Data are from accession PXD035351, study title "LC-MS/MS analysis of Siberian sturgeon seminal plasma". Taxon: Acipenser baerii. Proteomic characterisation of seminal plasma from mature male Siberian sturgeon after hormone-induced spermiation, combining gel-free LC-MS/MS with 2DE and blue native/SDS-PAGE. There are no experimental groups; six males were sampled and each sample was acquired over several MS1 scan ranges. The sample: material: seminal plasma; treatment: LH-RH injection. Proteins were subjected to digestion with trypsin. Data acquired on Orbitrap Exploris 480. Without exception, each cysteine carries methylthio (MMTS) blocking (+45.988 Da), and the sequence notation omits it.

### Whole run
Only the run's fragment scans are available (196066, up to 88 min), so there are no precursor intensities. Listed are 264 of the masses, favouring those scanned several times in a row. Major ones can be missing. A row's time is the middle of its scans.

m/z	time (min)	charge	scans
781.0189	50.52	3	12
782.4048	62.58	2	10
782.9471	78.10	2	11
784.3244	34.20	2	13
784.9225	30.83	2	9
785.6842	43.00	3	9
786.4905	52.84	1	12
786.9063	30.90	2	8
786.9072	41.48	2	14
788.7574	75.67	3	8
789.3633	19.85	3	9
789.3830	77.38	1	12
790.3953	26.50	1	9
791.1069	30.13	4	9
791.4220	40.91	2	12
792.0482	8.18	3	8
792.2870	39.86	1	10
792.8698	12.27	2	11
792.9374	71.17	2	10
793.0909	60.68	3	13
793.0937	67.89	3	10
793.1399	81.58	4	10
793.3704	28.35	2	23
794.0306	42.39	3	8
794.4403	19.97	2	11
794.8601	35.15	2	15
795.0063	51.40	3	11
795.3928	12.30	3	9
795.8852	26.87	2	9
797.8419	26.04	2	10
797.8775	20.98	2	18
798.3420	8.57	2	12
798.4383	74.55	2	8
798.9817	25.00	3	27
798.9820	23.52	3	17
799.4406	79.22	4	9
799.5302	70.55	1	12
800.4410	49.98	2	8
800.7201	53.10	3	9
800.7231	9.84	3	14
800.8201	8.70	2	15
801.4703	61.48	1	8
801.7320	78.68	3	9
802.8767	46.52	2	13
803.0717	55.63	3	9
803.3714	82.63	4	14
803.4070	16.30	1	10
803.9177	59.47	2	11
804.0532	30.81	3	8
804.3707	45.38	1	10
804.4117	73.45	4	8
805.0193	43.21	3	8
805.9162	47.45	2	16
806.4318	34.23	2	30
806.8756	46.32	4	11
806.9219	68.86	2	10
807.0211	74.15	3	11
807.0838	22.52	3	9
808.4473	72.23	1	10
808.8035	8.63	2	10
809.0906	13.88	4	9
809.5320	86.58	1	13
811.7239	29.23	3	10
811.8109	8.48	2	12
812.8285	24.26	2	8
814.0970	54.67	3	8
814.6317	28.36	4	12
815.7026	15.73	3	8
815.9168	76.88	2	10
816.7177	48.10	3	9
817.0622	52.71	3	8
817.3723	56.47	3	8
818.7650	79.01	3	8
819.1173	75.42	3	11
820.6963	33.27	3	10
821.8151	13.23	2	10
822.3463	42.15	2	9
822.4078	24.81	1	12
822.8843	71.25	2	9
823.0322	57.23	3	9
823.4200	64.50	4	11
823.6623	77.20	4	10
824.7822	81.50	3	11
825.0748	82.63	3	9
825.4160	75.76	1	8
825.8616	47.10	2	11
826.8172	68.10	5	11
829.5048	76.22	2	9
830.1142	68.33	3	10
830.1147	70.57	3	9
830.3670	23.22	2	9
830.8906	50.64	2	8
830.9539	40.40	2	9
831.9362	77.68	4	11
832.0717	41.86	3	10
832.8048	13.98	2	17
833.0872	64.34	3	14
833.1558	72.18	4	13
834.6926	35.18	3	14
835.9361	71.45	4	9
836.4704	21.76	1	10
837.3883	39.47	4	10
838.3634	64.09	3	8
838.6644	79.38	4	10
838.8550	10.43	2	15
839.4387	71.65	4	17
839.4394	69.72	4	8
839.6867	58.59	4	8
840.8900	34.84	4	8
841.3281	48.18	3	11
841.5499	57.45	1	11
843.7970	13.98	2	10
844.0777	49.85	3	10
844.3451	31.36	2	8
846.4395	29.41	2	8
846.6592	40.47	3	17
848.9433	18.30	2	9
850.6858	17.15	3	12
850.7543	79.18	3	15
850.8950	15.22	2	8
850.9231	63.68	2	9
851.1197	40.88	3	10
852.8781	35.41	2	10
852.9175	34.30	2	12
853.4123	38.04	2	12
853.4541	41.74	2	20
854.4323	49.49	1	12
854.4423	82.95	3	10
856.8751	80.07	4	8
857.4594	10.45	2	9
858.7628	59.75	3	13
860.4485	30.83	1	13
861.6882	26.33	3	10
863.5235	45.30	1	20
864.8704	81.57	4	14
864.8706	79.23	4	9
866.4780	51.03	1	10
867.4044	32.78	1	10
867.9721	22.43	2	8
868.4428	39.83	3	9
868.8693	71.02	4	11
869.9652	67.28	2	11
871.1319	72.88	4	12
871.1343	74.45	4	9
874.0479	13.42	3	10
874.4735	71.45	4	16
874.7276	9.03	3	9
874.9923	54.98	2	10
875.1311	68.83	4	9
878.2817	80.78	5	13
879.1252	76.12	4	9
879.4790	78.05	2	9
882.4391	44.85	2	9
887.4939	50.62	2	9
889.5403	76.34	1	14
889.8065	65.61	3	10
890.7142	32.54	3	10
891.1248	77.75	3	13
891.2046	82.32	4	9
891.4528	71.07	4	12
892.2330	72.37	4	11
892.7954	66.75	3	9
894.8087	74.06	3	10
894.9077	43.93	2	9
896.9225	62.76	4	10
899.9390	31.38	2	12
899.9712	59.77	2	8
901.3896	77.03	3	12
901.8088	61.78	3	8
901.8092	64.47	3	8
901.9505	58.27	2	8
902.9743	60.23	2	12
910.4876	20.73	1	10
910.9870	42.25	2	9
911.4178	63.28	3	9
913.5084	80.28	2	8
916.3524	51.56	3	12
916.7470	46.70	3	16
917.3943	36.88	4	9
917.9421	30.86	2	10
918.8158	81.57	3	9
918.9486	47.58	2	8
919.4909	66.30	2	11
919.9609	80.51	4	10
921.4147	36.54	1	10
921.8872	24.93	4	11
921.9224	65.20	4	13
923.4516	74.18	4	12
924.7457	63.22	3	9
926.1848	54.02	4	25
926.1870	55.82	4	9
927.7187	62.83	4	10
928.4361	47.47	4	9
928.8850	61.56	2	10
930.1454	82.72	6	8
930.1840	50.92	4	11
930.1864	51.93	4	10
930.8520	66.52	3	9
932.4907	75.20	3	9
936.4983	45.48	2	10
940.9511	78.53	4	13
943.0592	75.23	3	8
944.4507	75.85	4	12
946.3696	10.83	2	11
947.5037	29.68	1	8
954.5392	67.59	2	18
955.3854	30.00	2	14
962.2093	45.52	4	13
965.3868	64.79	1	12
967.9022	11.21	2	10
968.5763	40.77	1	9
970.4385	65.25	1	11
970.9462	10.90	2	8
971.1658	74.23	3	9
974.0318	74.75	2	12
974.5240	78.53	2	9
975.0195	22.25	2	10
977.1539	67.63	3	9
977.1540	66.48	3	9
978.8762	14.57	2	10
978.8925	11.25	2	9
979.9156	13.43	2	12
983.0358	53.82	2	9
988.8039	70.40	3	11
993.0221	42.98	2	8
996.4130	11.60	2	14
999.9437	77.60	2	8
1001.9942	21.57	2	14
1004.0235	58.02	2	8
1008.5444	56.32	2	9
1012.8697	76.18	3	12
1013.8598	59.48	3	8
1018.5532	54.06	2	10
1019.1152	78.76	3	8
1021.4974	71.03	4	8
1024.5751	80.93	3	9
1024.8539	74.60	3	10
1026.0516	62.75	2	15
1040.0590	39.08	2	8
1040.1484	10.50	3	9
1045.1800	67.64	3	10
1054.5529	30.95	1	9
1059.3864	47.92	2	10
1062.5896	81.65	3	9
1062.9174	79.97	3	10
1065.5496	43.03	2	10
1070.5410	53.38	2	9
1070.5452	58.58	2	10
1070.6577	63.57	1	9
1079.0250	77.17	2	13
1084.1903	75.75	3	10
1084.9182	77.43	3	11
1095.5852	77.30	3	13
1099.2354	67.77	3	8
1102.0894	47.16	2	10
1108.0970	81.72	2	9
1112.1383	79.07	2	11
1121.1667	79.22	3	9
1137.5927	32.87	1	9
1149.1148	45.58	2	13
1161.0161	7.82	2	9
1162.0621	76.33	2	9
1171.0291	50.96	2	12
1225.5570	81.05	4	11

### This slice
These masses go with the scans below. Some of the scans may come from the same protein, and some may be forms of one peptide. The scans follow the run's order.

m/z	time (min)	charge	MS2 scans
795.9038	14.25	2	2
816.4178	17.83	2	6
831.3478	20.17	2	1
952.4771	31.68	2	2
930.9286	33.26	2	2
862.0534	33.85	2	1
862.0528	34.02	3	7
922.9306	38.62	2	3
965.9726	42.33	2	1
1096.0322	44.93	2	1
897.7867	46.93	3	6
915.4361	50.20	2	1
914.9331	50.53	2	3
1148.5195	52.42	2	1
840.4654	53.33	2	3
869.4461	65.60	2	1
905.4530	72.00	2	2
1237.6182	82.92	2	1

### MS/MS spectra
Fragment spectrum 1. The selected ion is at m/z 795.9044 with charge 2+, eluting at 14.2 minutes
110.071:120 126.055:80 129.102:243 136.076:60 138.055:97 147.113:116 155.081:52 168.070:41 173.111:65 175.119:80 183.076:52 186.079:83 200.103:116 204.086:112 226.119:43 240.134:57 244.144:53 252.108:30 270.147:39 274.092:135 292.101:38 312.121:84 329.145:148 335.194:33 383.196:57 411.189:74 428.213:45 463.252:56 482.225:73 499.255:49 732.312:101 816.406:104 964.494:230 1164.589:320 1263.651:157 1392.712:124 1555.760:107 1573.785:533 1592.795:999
Best candidate: QAEVAQSTEALQSTK 0.99
Protein: Keratin type IE (krt14, Q7SYG0, Acipenser baerii) (or a close relative)
Fragment matches: {"129.10": "y1-H2O", "147.11": "y1", "183.08": "b2-NH3", "200.10": "b2", "312.12": "b3-NH3", "329.15": "b3", "335.19": "y3", "411.19": "b4-NH3", "428.21": "b4", "463.25": "y4", "482.23": "b5-NH3", "499.26": "b5", "964.49": "y9"}

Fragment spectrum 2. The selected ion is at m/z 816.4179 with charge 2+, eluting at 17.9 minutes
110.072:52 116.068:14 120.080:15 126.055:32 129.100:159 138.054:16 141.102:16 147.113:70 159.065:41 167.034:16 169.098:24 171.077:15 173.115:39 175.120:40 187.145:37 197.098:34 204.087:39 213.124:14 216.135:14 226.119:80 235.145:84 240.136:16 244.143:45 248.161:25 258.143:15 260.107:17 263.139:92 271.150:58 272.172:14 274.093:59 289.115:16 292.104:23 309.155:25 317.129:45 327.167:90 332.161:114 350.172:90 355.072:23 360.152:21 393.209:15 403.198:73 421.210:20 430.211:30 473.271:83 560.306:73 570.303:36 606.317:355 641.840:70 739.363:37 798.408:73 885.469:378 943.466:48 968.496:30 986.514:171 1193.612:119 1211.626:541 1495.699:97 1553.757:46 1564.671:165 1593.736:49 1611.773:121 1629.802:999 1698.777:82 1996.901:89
Best candidate: VYSAPQTPEVSPQTK 0.99
Protein: Basal cell adhesion molecule-like isoform X2 (BCAM, A0AAD8CI50, Acipenser oxyrinchus)
Fragment matches: {"141.10": "AP-CO internal", "147.11": "y1", "169.10": "AP internal", "226.12": "PQ internal", "235.15": "a2", "248.16": "y2", "263.14": "b2", "309.16": "PQT-H2O internal", "327.17": "PQT internal", "332.16": "b3-H2O", "350.17": "b3", "403.20": "b4-H2O", "421.21": "b4", "473.27": "y4", "560.31": "y5", "606.32": "y11++", "641.84": "y12++", "885.47": "y8", "968.50": "y9-H2O", "986.51": "y9", "1193.61": "y11-H2O", "1211.63": "y11"}

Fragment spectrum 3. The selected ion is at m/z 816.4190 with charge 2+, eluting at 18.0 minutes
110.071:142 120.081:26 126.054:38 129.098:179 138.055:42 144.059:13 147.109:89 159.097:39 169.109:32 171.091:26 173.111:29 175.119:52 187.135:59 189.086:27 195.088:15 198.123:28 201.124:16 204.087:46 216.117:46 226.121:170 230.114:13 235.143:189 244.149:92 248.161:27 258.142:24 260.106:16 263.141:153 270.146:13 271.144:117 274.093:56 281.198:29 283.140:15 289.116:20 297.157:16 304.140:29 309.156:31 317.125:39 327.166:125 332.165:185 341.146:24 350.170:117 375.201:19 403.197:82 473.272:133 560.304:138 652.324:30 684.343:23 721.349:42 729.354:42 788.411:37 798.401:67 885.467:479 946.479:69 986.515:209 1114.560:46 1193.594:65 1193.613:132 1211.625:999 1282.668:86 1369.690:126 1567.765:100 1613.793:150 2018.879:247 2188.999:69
Same precursor as scan 2 and at about the same time. The peaks in common include scan 2's b2, b3, y2, y4, y5, y8, y9 and y11.
Best candidate: VYSAPQTPEVSPQTK 0.99
Protein: Basal cell adhesion molecule-like isoform X2 (BCAM, A0AAD8CI50, Acipenser oxyrinchus)
Fragment matches: {"230.11": "QT internal", "235.14": "a2", "248.16": "y2", "263.14": "b2", "297.16": "APQ internal", "309.16": "PQT-H2O internal", "327.17": "PQT internal", "350.17": "b3", "403.20": "b4-H2O", "473.27": "y4", "560.30": "y5", "729.35": "b7-H2O", "788.41": "y7", "885.47": "y8", "986.52": "y9", "1114.56": "y10", "1193.61": "y11-H2O", "1211.63": "y11", "1282.67": "y12", "1369.69": "y13"}

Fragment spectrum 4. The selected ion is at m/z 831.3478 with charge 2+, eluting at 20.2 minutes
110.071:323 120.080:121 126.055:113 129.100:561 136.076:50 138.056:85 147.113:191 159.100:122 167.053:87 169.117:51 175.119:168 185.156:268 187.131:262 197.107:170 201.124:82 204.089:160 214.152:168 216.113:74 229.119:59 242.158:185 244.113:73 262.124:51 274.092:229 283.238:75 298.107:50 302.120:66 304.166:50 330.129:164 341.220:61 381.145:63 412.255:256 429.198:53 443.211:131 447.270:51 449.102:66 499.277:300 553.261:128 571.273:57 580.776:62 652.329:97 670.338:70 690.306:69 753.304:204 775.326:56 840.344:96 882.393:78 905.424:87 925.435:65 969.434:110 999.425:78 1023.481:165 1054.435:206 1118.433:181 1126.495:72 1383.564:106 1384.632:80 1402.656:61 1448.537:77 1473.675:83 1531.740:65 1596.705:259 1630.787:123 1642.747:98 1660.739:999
Best candidate: none found

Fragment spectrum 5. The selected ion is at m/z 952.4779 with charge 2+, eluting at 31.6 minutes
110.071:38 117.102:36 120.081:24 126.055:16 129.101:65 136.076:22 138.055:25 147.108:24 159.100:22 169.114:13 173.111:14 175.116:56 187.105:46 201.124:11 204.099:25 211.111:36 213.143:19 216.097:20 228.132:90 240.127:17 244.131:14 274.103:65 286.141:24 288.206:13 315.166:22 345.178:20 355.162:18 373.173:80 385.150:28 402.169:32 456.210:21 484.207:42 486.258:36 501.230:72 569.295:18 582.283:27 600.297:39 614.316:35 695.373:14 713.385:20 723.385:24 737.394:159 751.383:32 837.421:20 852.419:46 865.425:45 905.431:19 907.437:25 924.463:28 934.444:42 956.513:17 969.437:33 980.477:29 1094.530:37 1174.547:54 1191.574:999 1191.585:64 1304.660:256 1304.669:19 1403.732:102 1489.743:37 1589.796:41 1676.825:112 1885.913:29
Best candidate: VQSGEVLPNQDGTYQLR 0.99
Protein: Ig-like domain-containing protein (AOXY_G27362, A0AAD8CQ50, Acipenser oxyrinchus)
Fragment matches: {"136.08": "immonium Y", "175.12": "y1", "211.11": "b2-NH3", "216.10": "QS internal", "228.13": "b2", "274.10": "SGE internal", "286.14": "GEV internal", "288.21": "y2", "315.17": "b3", "355.16": "b4-NH3", "373.17": "SGEV internal", "484.21": "b5-NH3", "501.23": "b5", "582.28": "b6-H2O", "600.30": "b6", "695.37": "b7-H2O", "713.39": "b7", "737.39": "y6", "852.42": "y7", "907.44": "b9-NH3", "924.46": "b9", "980.48": "y8", "1094.53": "y9", "1174.55": "y10-NH3", "1191.57": "y10", "1304.66": "y11", "1403.73": "y12", "1589.80": "y14", "1676.83": "y15"}

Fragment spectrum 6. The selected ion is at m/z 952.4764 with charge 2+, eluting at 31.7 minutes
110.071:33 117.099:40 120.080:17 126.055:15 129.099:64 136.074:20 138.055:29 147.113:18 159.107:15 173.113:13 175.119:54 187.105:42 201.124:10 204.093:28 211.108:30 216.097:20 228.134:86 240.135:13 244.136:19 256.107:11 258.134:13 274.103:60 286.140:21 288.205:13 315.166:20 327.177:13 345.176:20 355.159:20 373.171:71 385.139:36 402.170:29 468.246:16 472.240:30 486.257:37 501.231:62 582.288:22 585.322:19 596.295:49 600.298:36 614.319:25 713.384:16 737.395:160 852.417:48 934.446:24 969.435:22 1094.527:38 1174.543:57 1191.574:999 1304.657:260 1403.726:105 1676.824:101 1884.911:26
The same precursor as scan 5 and at about the same time. Shared peaks include that scan's y2, y6, y7, y9, y10, y11, y12 and y15.
Best candidate: VQSGEVLPNQDGTYQLR 0.99
Protein: Ig-like domain-containing protein (AOXY_G27362, A0AAD8CQ50, Acipenser oxyrinchus)
Fragment matches: {"136.07": "immonium Y", "175.12": "y1", "211.11": "b2-NH3", "216.10": "QS internal", "228.13": "b2", "274.10": "SGE internal", "286.14": "GEV internal", "288.21": "y2", "315.17": "b3", "355.16": "b4-NH3", "373.17": "SGEV internal", "501.23": "b5", "582.29": "b6-H2O", "596.30": "y10++", "600.30": "b6", "713.38": "b7", "737.40": "y6", "852.42": "y7", "1094.53": "y9", "1174.54": "y10-NH3", "1191.57": "y10", "1304.66": "y11", "1403.73": "y12", "1676.82": "y15"}

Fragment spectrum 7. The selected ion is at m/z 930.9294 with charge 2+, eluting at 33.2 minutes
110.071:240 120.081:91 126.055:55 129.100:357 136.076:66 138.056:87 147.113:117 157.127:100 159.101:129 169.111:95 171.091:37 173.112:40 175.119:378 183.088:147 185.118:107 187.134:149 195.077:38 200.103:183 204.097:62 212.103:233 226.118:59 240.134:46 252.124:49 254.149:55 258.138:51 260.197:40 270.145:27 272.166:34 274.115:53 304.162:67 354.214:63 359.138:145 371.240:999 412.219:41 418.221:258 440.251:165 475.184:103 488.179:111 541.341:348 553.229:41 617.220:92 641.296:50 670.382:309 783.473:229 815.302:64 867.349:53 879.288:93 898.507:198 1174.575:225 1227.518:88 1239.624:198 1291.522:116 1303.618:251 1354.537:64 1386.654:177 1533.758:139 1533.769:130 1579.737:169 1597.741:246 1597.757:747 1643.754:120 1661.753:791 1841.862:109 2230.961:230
Best candidate: AQPNM(ox)EEM(ox)DIEGIPVR 0.99
Protein: Zonadhesin (EOD39_17202, A0A444V3Z8, Acipenser ruthenus)
Fragment matches: {"175.12": "y1", "200.10": "b2", "354.21": "y3-NH3", "359.14": "PNM(ox) internal", "371.24": "y3", "488.18": "PNM(ox)E internal", "541.34": "y5", "617.22": "PNM(ox)EE internal", "670.38": "y6", "783.47": "y7", "898.51": "y8", "1174.58": "y10", "1239.62": "y11-CH4SO", "1303.62": "y11", "1386.65": "y12-CH4SO", "1597.76": "y14-CH4SO", "1643.75": "y14-H2O", "1661.75": "y14"}

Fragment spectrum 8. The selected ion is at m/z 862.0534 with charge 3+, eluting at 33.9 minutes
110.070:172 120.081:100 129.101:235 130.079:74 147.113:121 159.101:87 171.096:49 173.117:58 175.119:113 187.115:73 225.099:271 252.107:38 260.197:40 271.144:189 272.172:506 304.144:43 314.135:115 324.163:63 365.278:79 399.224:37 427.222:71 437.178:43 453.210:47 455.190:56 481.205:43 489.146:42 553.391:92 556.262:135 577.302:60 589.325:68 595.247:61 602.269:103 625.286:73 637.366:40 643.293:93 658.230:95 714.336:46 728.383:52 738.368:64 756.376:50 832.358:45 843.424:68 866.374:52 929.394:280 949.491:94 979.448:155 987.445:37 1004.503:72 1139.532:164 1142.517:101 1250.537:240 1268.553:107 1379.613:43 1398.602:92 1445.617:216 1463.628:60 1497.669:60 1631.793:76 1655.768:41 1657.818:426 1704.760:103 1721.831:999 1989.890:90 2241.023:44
Best candidate: GTDSGREYLYSTDPLPN(deam)ESNDPR 0.50; alternatively GTDSGREYLYSTDPLPNESN(deam)DPR 0.40
The site of the modification is ambiguous.
Protein: Tyrosine-protein phosphatase non-receptor type substrate 1-like (SIRPA, A0AAD8FRL3, Acipenser oxyrinchus)
Fragment matches, taking the likeliest candidate: {"175.12": "y1", "272.17": "y2", "314.14": "TDP internal", "427.22": "TDPL internal", "658.23": "PN(deam)ESND internal", "866.37": "b8", "929.39": "y8", "979.45": "b9", "1139.53": "y10", "1142.52": "b10", "1445.62": "b13", "1655.77": "b15"}

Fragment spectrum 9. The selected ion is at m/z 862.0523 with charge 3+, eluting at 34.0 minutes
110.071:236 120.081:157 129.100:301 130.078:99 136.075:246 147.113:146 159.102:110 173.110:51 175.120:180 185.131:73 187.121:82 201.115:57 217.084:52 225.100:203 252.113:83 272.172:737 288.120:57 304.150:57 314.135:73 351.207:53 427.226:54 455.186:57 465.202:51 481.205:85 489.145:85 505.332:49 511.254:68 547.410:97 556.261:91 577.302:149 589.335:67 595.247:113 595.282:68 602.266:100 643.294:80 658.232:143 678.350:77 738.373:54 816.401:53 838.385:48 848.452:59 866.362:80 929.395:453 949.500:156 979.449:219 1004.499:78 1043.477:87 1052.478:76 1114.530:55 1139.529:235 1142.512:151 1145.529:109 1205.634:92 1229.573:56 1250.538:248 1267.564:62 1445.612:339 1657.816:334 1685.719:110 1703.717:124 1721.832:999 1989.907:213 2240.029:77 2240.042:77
Best candidate: GTDSGREYLYSTDPLPN(deam)ESNDPR 0.50; alternatively GTDSGREYLYSTDPLPNESN(deam)DPR 0.35
The site of the modification is ambiguous.
Protein: Tyrosine-protein phosphatase non-receptor type substrate 1-like (SIRPA, A0AAD8FRL3, Acipenser oxyrinchus)
Fragment matches, taking the likeliest candidate: {"136.08": "immonium Y", "175.12": "y1", "272.17": "y2", "314.14": "TDP internal", "465.20": "y8++", "658.23": "PN(deam)ESND internal", "866.36": "b8", "929.40": "y8", "979.45": "b9", "1139.53": "y10", "1142.51": "b10", "1445.61": "b13"}

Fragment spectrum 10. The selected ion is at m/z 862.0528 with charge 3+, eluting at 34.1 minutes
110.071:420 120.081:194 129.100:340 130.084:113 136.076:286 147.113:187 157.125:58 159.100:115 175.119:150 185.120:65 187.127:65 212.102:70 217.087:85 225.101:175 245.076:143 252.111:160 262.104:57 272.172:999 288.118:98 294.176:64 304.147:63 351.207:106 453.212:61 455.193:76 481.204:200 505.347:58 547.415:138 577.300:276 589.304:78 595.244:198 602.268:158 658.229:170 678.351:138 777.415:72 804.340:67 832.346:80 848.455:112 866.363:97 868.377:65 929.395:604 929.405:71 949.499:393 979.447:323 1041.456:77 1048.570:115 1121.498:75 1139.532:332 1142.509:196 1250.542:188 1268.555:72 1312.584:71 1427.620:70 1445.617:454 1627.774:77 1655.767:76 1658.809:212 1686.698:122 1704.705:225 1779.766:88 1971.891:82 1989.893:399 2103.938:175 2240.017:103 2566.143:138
Best candidate: GTDSGREYLYSTDPLPN(deam)ESNDPR 0.45; alternatively GTDSGREYLYSTDPLPNESN(deam)DPR 0.40
The site of the modification is ambiguous.
Protein: Tyrosine-protein phosphatase non-receptor type substrate 1-like (SIRPA, A0AAD8FRL3, Acipenser oxyrinchus)
Fragment matches, taking the likeliest candidate: {"136.08": "immonium Y", "175.12": "y1", "272.17": "y2", "658.23": "PN(deam)ESND internal", "832.35": "y7", "866.36": "b8", "929.40": "y8", "979.45": "b9", "1139.53": "y10", "1142.51": "b10", "1312.58": "b12-H2O", "1445.62": "b13", "1655.77": "b15"}

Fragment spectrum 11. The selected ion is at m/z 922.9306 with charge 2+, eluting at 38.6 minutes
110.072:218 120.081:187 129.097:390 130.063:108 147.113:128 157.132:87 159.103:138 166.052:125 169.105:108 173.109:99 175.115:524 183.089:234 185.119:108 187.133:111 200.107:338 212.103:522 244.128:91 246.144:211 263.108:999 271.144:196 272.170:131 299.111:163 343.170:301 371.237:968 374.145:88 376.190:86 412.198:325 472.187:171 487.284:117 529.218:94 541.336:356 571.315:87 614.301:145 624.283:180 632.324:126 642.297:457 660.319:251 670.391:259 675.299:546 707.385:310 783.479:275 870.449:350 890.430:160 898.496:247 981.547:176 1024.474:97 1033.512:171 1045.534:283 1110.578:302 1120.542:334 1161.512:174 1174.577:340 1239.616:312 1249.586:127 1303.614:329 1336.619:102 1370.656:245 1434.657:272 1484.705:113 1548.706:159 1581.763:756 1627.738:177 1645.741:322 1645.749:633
Compared with scan 7, this peptide measures about 16.00 Da lighter. Recurring here: that scan's y3, y5, y6, y7, y8, y10 and y11. Moved by the same mass: that scan's y14 to 1645.75.
Best candidate: AQPNMEEM(ox)DIEGIPVR 0.99
Protein: Zonadhesin (EOD39_17202, A0A444V3Z8, Acipenser ruthenus)
Fragment matches: {"371.24": "y3", "472.19": "PNME internal", "541.34": "y5", "670.39": "y6", "783.48": "y7", "898.50": "y8", "1045.53": "y9", "1110.58": "y10-CH4SO", "1174.58": "y10", "1239.62": "y11-CH4SO", "1303.61": "y11", "1370.66": "y12-CH4SO", "1434.66": "y12", "1484.71": "y13-CH4SO", "1548.71": "y13", "1581.76": "y14-CH4SO", "1627.74": "y14-H2O", "1645.75": "y14"}

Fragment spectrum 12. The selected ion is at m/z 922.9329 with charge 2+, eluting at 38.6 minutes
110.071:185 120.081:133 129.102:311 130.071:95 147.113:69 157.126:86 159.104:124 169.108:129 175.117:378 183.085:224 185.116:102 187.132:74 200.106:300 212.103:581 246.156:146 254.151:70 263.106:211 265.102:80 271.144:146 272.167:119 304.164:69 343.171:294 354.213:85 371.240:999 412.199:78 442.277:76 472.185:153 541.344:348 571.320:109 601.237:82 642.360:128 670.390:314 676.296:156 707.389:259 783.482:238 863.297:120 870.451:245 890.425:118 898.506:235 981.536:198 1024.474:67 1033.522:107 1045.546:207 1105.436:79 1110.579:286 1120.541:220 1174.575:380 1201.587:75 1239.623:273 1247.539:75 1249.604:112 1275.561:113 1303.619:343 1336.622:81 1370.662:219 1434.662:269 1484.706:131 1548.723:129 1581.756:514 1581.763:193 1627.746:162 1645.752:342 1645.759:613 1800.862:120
The same precursor as scan 11 and at about the same time. The peaks in common include scan 11's y7, y8, y9, y10, y11, y12, y13 and y14.
Best candidate: AQPNMEEM(ox)DIEGIPVR 0.99
Protein: Zonadhesin (EOD39_17202, A0A444V3Z8, Acipenser ruthenus)
Fragment matches: {"175.12": "y1", "200.11": "b2", "354.21": "y3-NH3", "371.24": "y3", "472.19": "PNME internal", "541.34": "y5", "670.39": "y6", "783.48": "y7", "898.51": "y8", "981.54": "y9-CH4SO", "1045.55": "y9", "1110.58": "y10-CH4SO", "1174.58": "y10", "1239.62": "y11-CH4SO", "1303.62": "y11", "1370.66": "y12-CH4SO", "1434.66": "y12", "1484.71": "y13-CH4SO", "1548.72": "y13", "1581.76": "y14-CH4SO", "1627.75": "y14-H2O", "1645.76": "y14"}

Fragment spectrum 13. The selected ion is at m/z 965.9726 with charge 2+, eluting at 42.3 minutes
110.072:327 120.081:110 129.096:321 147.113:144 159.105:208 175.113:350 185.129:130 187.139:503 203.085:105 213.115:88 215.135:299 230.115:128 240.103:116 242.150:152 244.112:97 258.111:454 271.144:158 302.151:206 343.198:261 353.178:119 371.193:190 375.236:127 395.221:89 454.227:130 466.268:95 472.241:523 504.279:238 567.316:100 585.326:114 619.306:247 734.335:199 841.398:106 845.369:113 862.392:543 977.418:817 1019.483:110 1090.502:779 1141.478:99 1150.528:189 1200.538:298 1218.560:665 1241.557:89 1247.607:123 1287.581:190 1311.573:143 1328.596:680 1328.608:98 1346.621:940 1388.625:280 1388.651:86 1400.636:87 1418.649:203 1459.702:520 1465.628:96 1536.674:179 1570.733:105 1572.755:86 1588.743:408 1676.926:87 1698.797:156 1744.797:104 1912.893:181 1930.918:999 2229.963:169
Best candidate: TLQEIQQLDQDDESLR 0.99
Protein: Rho GDP-dissociation inhibitor 1 (EOD39_11830, A0A444UMP1, Acipenser ruthenus)
Fragment matches: {"230.12": "QE-CO internal", "242.15": "LQ internal", "258.11": "QE internal", "343.20": "b3", "371.19": "LQE internal", "375.24": "y3", "454.23": "b4-H2O", "472.24": "b4", "504.28": "y4", "567.32": "b5-H2O", "585.33": "b5", "619.31": "y5", "734.34": "y6", "845.37": "y7-NH3", "862.39": "y7", "977.42": "y8", "1090.50": "y9", "1218.56": "y10", "1328.61": "y11-H2O", "1346.62": "y11", "1459.70": "y12", "1570.73": "y13-H2O", "1588.74": "y13", "1698.80": "y14-H2O"}
Likely interfering peptide: SVGDAIAHMDDVSHTFTK/2 at m/z 965.95, with y1 147.11, y12 1388.63, b15 1536.67, y14 1572.76, y16 1744.80

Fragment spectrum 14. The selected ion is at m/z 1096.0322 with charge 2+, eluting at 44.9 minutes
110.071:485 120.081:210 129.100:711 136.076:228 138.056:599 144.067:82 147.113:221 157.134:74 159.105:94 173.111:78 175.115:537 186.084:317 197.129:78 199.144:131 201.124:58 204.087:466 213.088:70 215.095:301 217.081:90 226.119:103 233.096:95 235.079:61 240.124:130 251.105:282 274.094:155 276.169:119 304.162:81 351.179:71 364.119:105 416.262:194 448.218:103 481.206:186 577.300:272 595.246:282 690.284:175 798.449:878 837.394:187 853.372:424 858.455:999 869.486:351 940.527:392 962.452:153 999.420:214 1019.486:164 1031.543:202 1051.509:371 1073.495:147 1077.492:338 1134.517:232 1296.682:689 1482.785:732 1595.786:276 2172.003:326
Best candidate: SEM(ox)SGTVSVDLQAAPAVDLQR via the M+1 peak 0.90
Protein: Keratin type IE (krt14, Q7SYG0, Acipenser baerii) (or a close relative)
Fragment matches: {"217.08": "b2", "364.12": "b3", "416.26": "y3", "690.28": "b7-H2O", "798.45": "y7", "869.49": "y8", "940.53": "y9", "1296.68": "y12", "1482.79": "y14", "1595.79": "b17-CH4SO"}

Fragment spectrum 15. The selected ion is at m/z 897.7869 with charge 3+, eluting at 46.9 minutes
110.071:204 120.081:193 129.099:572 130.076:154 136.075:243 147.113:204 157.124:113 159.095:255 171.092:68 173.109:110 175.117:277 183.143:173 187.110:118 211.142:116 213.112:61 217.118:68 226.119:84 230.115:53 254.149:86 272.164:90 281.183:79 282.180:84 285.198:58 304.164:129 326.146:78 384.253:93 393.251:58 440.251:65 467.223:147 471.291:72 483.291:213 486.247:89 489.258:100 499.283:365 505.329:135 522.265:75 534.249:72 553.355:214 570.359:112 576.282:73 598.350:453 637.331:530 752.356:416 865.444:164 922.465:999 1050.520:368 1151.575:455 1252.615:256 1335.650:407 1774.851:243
Best candidate: no confident match

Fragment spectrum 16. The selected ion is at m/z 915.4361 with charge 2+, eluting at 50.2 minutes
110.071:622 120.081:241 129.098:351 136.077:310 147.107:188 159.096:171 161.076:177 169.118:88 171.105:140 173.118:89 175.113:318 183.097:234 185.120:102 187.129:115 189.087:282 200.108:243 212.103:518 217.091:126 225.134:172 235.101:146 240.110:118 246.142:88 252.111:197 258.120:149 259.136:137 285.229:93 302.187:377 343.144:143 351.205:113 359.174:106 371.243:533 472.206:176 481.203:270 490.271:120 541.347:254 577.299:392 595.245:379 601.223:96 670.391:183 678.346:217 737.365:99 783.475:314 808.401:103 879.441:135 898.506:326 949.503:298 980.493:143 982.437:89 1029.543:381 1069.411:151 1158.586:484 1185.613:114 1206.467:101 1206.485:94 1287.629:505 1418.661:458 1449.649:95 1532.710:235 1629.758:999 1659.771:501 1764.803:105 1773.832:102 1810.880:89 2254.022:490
Best candidate: AQPNMEEMDIEGIPVR via the M+1 peak 0.99
Protein: Zonadhesin (EOD39_17202, A0A444V3Z8, Acipenser ruthenus)
Fragment matches: {"343.14": "PNM internal", "371.24": "y3", "541.35": "y5", "670.39": "y6", "783.48": "y7", "898.51": "y8", "1029.54": "y9", "1158.59": "y10", "1287.63": "y11", "1418.66": "y12", "1532.71": "y13", "1629.76": "y14"}

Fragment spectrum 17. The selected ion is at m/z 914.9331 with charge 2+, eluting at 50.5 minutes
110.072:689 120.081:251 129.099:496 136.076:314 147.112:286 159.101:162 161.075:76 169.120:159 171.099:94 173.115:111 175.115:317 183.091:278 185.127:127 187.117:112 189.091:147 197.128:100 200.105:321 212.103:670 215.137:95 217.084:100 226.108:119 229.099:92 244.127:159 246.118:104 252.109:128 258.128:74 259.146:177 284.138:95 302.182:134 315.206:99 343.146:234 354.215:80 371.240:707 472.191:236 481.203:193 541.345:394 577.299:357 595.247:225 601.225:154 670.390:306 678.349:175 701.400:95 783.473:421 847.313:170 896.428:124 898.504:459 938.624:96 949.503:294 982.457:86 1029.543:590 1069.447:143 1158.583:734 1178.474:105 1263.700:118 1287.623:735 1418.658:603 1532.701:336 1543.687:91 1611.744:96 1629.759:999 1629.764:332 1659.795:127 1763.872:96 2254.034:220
Compared with scan 11, this peptide measures about 16.00 Da lighter. The peaks in common include scan 11's y3, y5, y6, y7 and y8. Moved by the same mass: scan 11's y9 to 1029.54, y10 to 1158.58, y11 to 1287.62, y12 to 1418.66, y13 to 1532.70.
Best candidate: AQPNMEEMDIEGIPVR 0.99
Protein: Zonadhesin (EOD39_17202, A0A444V3Z8, Acipenser ruthenus)
Fragment matches: {"197.13": "PV internal", "200.11": "b2", "212.10": "PN internal", "343.15": "PNM internal", "354.22": "y3-NH3", "371.24": "y3", "541.35": "y5", "601.23": "PNMEE internal", "670.39": "y6", "783.47": "y7", "898.50": "y8", "1029.54": "y9", "1158.58": "y10", "1287.62": "y11", "1418.66": "y12", "1532.70": "y13", "1611.74": "y14-H2O", "1629.76": "y14"}

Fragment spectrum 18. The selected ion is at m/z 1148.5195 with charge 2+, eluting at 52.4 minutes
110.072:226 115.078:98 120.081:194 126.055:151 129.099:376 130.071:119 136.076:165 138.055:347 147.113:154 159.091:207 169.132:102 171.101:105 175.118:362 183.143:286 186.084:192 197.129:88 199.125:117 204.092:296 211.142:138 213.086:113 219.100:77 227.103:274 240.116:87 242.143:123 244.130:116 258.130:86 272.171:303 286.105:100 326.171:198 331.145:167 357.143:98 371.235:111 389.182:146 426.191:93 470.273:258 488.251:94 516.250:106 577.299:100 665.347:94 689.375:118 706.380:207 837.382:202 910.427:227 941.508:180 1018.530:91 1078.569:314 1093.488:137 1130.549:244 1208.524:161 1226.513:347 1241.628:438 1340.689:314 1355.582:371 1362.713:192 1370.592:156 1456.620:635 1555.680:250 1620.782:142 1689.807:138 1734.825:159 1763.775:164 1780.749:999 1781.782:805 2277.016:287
Best candidate: DSTPLPEVTESNDNMYMVPR via the M+1 peak 0.99
Protein: Basal cell adhesion molecule-like isoform X2 (BCAM, A0AAD8CI50, Acipenser oxyrinchus)
Fragment matches: {"136.08": "immonium Y", "175.12": "y1", "272.17": "y2", "286.11": "b3-H2O", "326.17": "PEV internal", "371.24": "y3", "665.35": "y5", "910.43": "y7", "1208.52": "y10-H2O", "1226.51": "y10", "1355.58": "y11", "1456.62": "y12", "1555.68": "y13", "1763.78": "y15-H2O", "1781.78": "y15"}

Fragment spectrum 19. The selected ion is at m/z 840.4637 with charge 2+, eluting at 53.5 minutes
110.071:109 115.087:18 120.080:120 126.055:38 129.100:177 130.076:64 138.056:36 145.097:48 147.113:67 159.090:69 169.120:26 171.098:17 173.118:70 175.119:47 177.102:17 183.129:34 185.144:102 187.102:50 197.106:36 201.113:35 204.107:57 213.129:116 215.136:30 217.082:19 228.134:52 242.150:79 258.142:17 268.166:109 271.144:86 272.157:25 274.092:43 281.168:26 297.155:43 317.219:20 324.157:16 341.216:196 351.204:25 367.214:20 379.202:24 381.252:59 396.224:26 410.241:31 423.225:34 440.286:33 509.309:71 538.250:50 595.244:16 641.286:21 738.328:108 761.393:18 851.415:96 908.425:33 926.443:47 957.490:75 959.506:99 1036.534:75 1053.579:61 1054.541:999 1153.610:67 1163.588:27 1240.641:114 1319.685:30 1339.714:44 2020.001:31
Best candidate: VLQVSVPPEVDAELGK 0.90
Protein: Basal cell adhesion molecule-like isoform X2 (BCAM, A0AAD8CI50, Acipenser oxyrinchus)
Fragment matches: {"147.11": "y1", "317.22": "y3", "324.16": "PPE internal", "341.22": "b3", "423.23": "VPPE internal", "440.29": "b4", "509.31": "b5-H2O", "538.25": "PPEVD internal", "957.49": "y9", "1036.53": "y10-H2O", "1054.54": "y10", "1153.61": "y11", "1240.64": "y12", "1339.71": "y13"}

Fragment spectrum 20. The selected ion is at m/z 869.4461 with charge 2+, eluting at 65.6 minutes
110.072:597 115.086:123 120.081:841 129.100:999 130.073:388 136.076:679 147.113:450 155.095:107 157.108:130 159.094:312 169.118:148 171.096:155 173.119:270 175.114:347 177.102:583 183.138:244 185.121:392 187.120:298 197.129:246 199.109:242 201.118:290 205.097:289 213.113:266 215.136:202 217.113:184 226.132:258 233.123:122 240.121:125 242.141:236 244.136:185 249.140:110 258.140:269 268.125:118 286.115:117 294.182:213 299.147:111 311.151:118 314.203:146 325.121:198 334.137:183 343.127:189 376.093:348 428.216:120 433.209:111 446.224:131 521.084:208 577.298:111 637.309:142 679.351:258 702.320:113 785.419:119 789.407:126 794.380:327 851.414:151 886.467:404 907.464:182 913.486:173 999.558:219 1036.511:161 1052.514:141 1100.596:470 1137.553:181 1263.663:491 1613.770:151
Best candidate: ESSGLYTITNTLYFK via the M+1 peak 0.99
Protein: Basal cell adhesion molecule-like isoform X2 (BCAM, A0AAD8CI50, Acipenser oxyrinchus)
Fragment matches: {"120.08": "immonium F", "136.08": "immonium Y", "147.11": "y1", "294.18": "y2", "343.13": "b4-H2O", "785.42": "y6", "851.41": "b8", "886.47": "y7", "999.56": "y8", "1100.60": "y9", "1263.66": "y10"}

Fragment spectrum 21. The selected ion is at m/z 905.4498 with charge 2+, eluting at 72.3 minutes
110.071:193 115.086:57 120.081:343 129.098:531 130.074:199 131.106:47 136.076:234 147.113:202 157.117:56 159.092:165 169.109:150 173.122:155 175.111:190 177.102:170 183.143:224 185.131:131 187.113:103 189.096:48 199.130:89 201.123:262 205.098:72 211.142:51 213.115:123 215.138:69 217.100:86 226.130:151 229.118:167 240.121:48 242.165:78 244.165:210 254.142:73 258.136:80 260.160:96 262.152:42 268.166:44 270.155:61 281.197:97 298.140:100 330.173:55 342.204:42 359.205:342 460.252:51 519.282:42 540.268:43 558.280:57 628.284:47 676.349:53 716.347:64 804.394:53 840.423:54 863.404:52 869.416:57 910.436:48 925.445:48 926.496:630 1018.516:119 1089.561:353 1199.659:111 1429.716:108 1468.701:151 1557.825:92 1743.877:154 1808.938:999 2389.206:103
Best candidate: DLLDTYYPIEIDPSR 0.99
Protein: 5'-nucleotidase (EOD39_4013, A0A444UK68, Acipenser ruthenus)
Fragment matches: {"136.08": "immonium Y", "201.12": "a2", "229.12": "b2", "262.15": "y2", "342.20": "b3", "359.21": "y3", "540.27": "b5-H2O", "558.28": "b5", "926.50": "y8", "1089.56": "y9", "1468.70": "y12"}

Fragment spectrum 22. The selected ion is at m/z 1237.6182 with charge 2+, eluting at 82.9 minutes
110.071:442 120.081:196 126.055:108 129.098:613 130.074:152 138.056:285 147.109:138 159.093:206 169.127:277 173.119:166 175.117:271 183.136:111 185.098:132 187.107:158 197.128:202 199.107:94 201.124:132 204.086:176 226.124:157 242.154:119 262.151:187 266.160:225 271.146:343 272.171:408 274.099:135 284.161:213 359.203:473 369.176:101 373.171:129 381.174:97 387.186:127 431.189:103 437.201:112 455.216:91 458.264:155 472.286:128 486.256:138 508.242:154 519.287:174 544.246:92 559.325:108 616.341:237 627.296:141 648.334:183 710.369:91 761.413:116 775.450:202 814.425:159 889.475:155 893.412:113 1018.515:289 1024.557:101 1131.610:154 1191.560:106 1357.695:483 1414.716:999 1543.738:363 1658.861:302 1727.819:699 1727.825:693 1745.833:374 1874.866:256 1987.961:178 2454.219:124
Best candidate: IFDMELGEEFYLPQNKKESR via the M+1 peak 0.65
Protein: Phosphoinositide phospholipase C (EOD39_4401, A0A444UIH6, Acipenser ruthenus), if the peptide is right
Fragment matches: {"120.08": "immonium F", "175.12": "y1", "262.15": "y2", "519.29": "y4", "761.41": "y6", "889.48": "y7"}

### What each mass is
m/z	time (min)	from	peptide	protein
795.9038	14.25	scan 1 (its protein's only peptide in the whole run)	QAEVAQSTEALQSTK	krt14 (or a close relative) (rests on one peptide)
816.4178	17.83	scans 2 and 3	VYSAPQTPEVSPQTK	BCAM
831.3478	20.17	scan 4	unknown	-
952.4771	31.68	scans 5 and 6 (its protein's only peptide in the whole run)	VQSGEVLPNQDGTYQLR	Ig-like domain-containing protein (A0AAD8CQ50) (rests on one peptide)
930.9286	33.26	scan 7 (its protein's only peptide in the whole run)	AQPNM(ox)EEM(ox)DIEGIPVR	Zonadhesin (A0A444V3Z8) (rests on one peptide)
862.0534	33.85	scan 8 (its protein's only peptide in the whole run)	GTDSGREYLYSTDPLPN(deam)ESNDPR (site uncertain)	SIRPA (rests on one peptide)
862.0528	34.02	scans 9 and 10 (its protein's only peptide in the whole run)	GTDSGREYLYSTDPLPN(deam)ESNDPR (site uncertain)	SIRPA (rests on one peptide)
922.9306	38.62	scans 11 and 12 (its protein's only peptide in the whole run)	AQPNMEEM(ox)DIEGIPVR	Zonadhesin (A0A444V3Z8) (rests on one peptide)
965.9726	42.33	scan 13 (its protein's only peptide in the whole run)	TLQEIQQLDQDDESLR	Rho GDP-dissociation inhibitor 1 (A0A444UMP1) (rests on one peptide)
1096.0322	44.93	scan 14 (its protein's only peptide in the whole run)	SEM(ox)SGTVSVDLQAAPAVDLQR via the M+1 peak	krt14 (or a close relative) (rests on one peptide)
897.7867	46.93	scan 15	unknown	-
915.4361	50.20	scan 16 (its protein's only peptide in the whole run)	AQPNMEEMDIEGIPVR via the M+1 peak	Zonadhesin (A0A444V3Z8) (rests on one peptide)
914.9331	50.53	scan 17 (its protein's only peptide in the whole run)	AQPNMEEMDIEGIPVR	Zonadhesin (A0A444V3Z8) (rests on one peptide)
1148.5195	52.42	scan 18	DSTPLPEVTESNDNMYMVPR via the M+1 peak	BCAM
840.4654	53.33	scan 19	VLQVSVPPEVDAELGK	BCAM
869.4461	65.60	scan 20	ESSGLYTITNTLYFK via the M+1 peak	BCAM
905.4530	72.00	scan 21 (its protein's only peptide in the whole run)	DLLDTYYPIEIDPSR	5'-nucleotidase (A0A444UK68) (rests on one peptide)
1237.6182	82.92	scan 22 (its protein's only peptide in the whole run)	IFDMELGEEFYLPQNKKESR via the M+1 peak (uncertain)	Phosphoinositide phospholipase C (A0A444UIH6), if the peptide is right (rests on one peptide)

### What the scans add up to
- Scans 1 and 14: 2 peptides of Keratin type IE (krt14, Q7SYG0, Acipenser baerii). These scans cover residues 240-260 and 292-306 of its 431 residues.
- Scans 2, 3, 18, 19 and 20: 4 peptides of Basal cell adhesion molecule-like isoform X2 (BCAM, A0AAD8CI50, Acipenser oxyrinchus). These scans cover residues 25-40, 134-148, 179-198 and 202-216 of its 622 residues.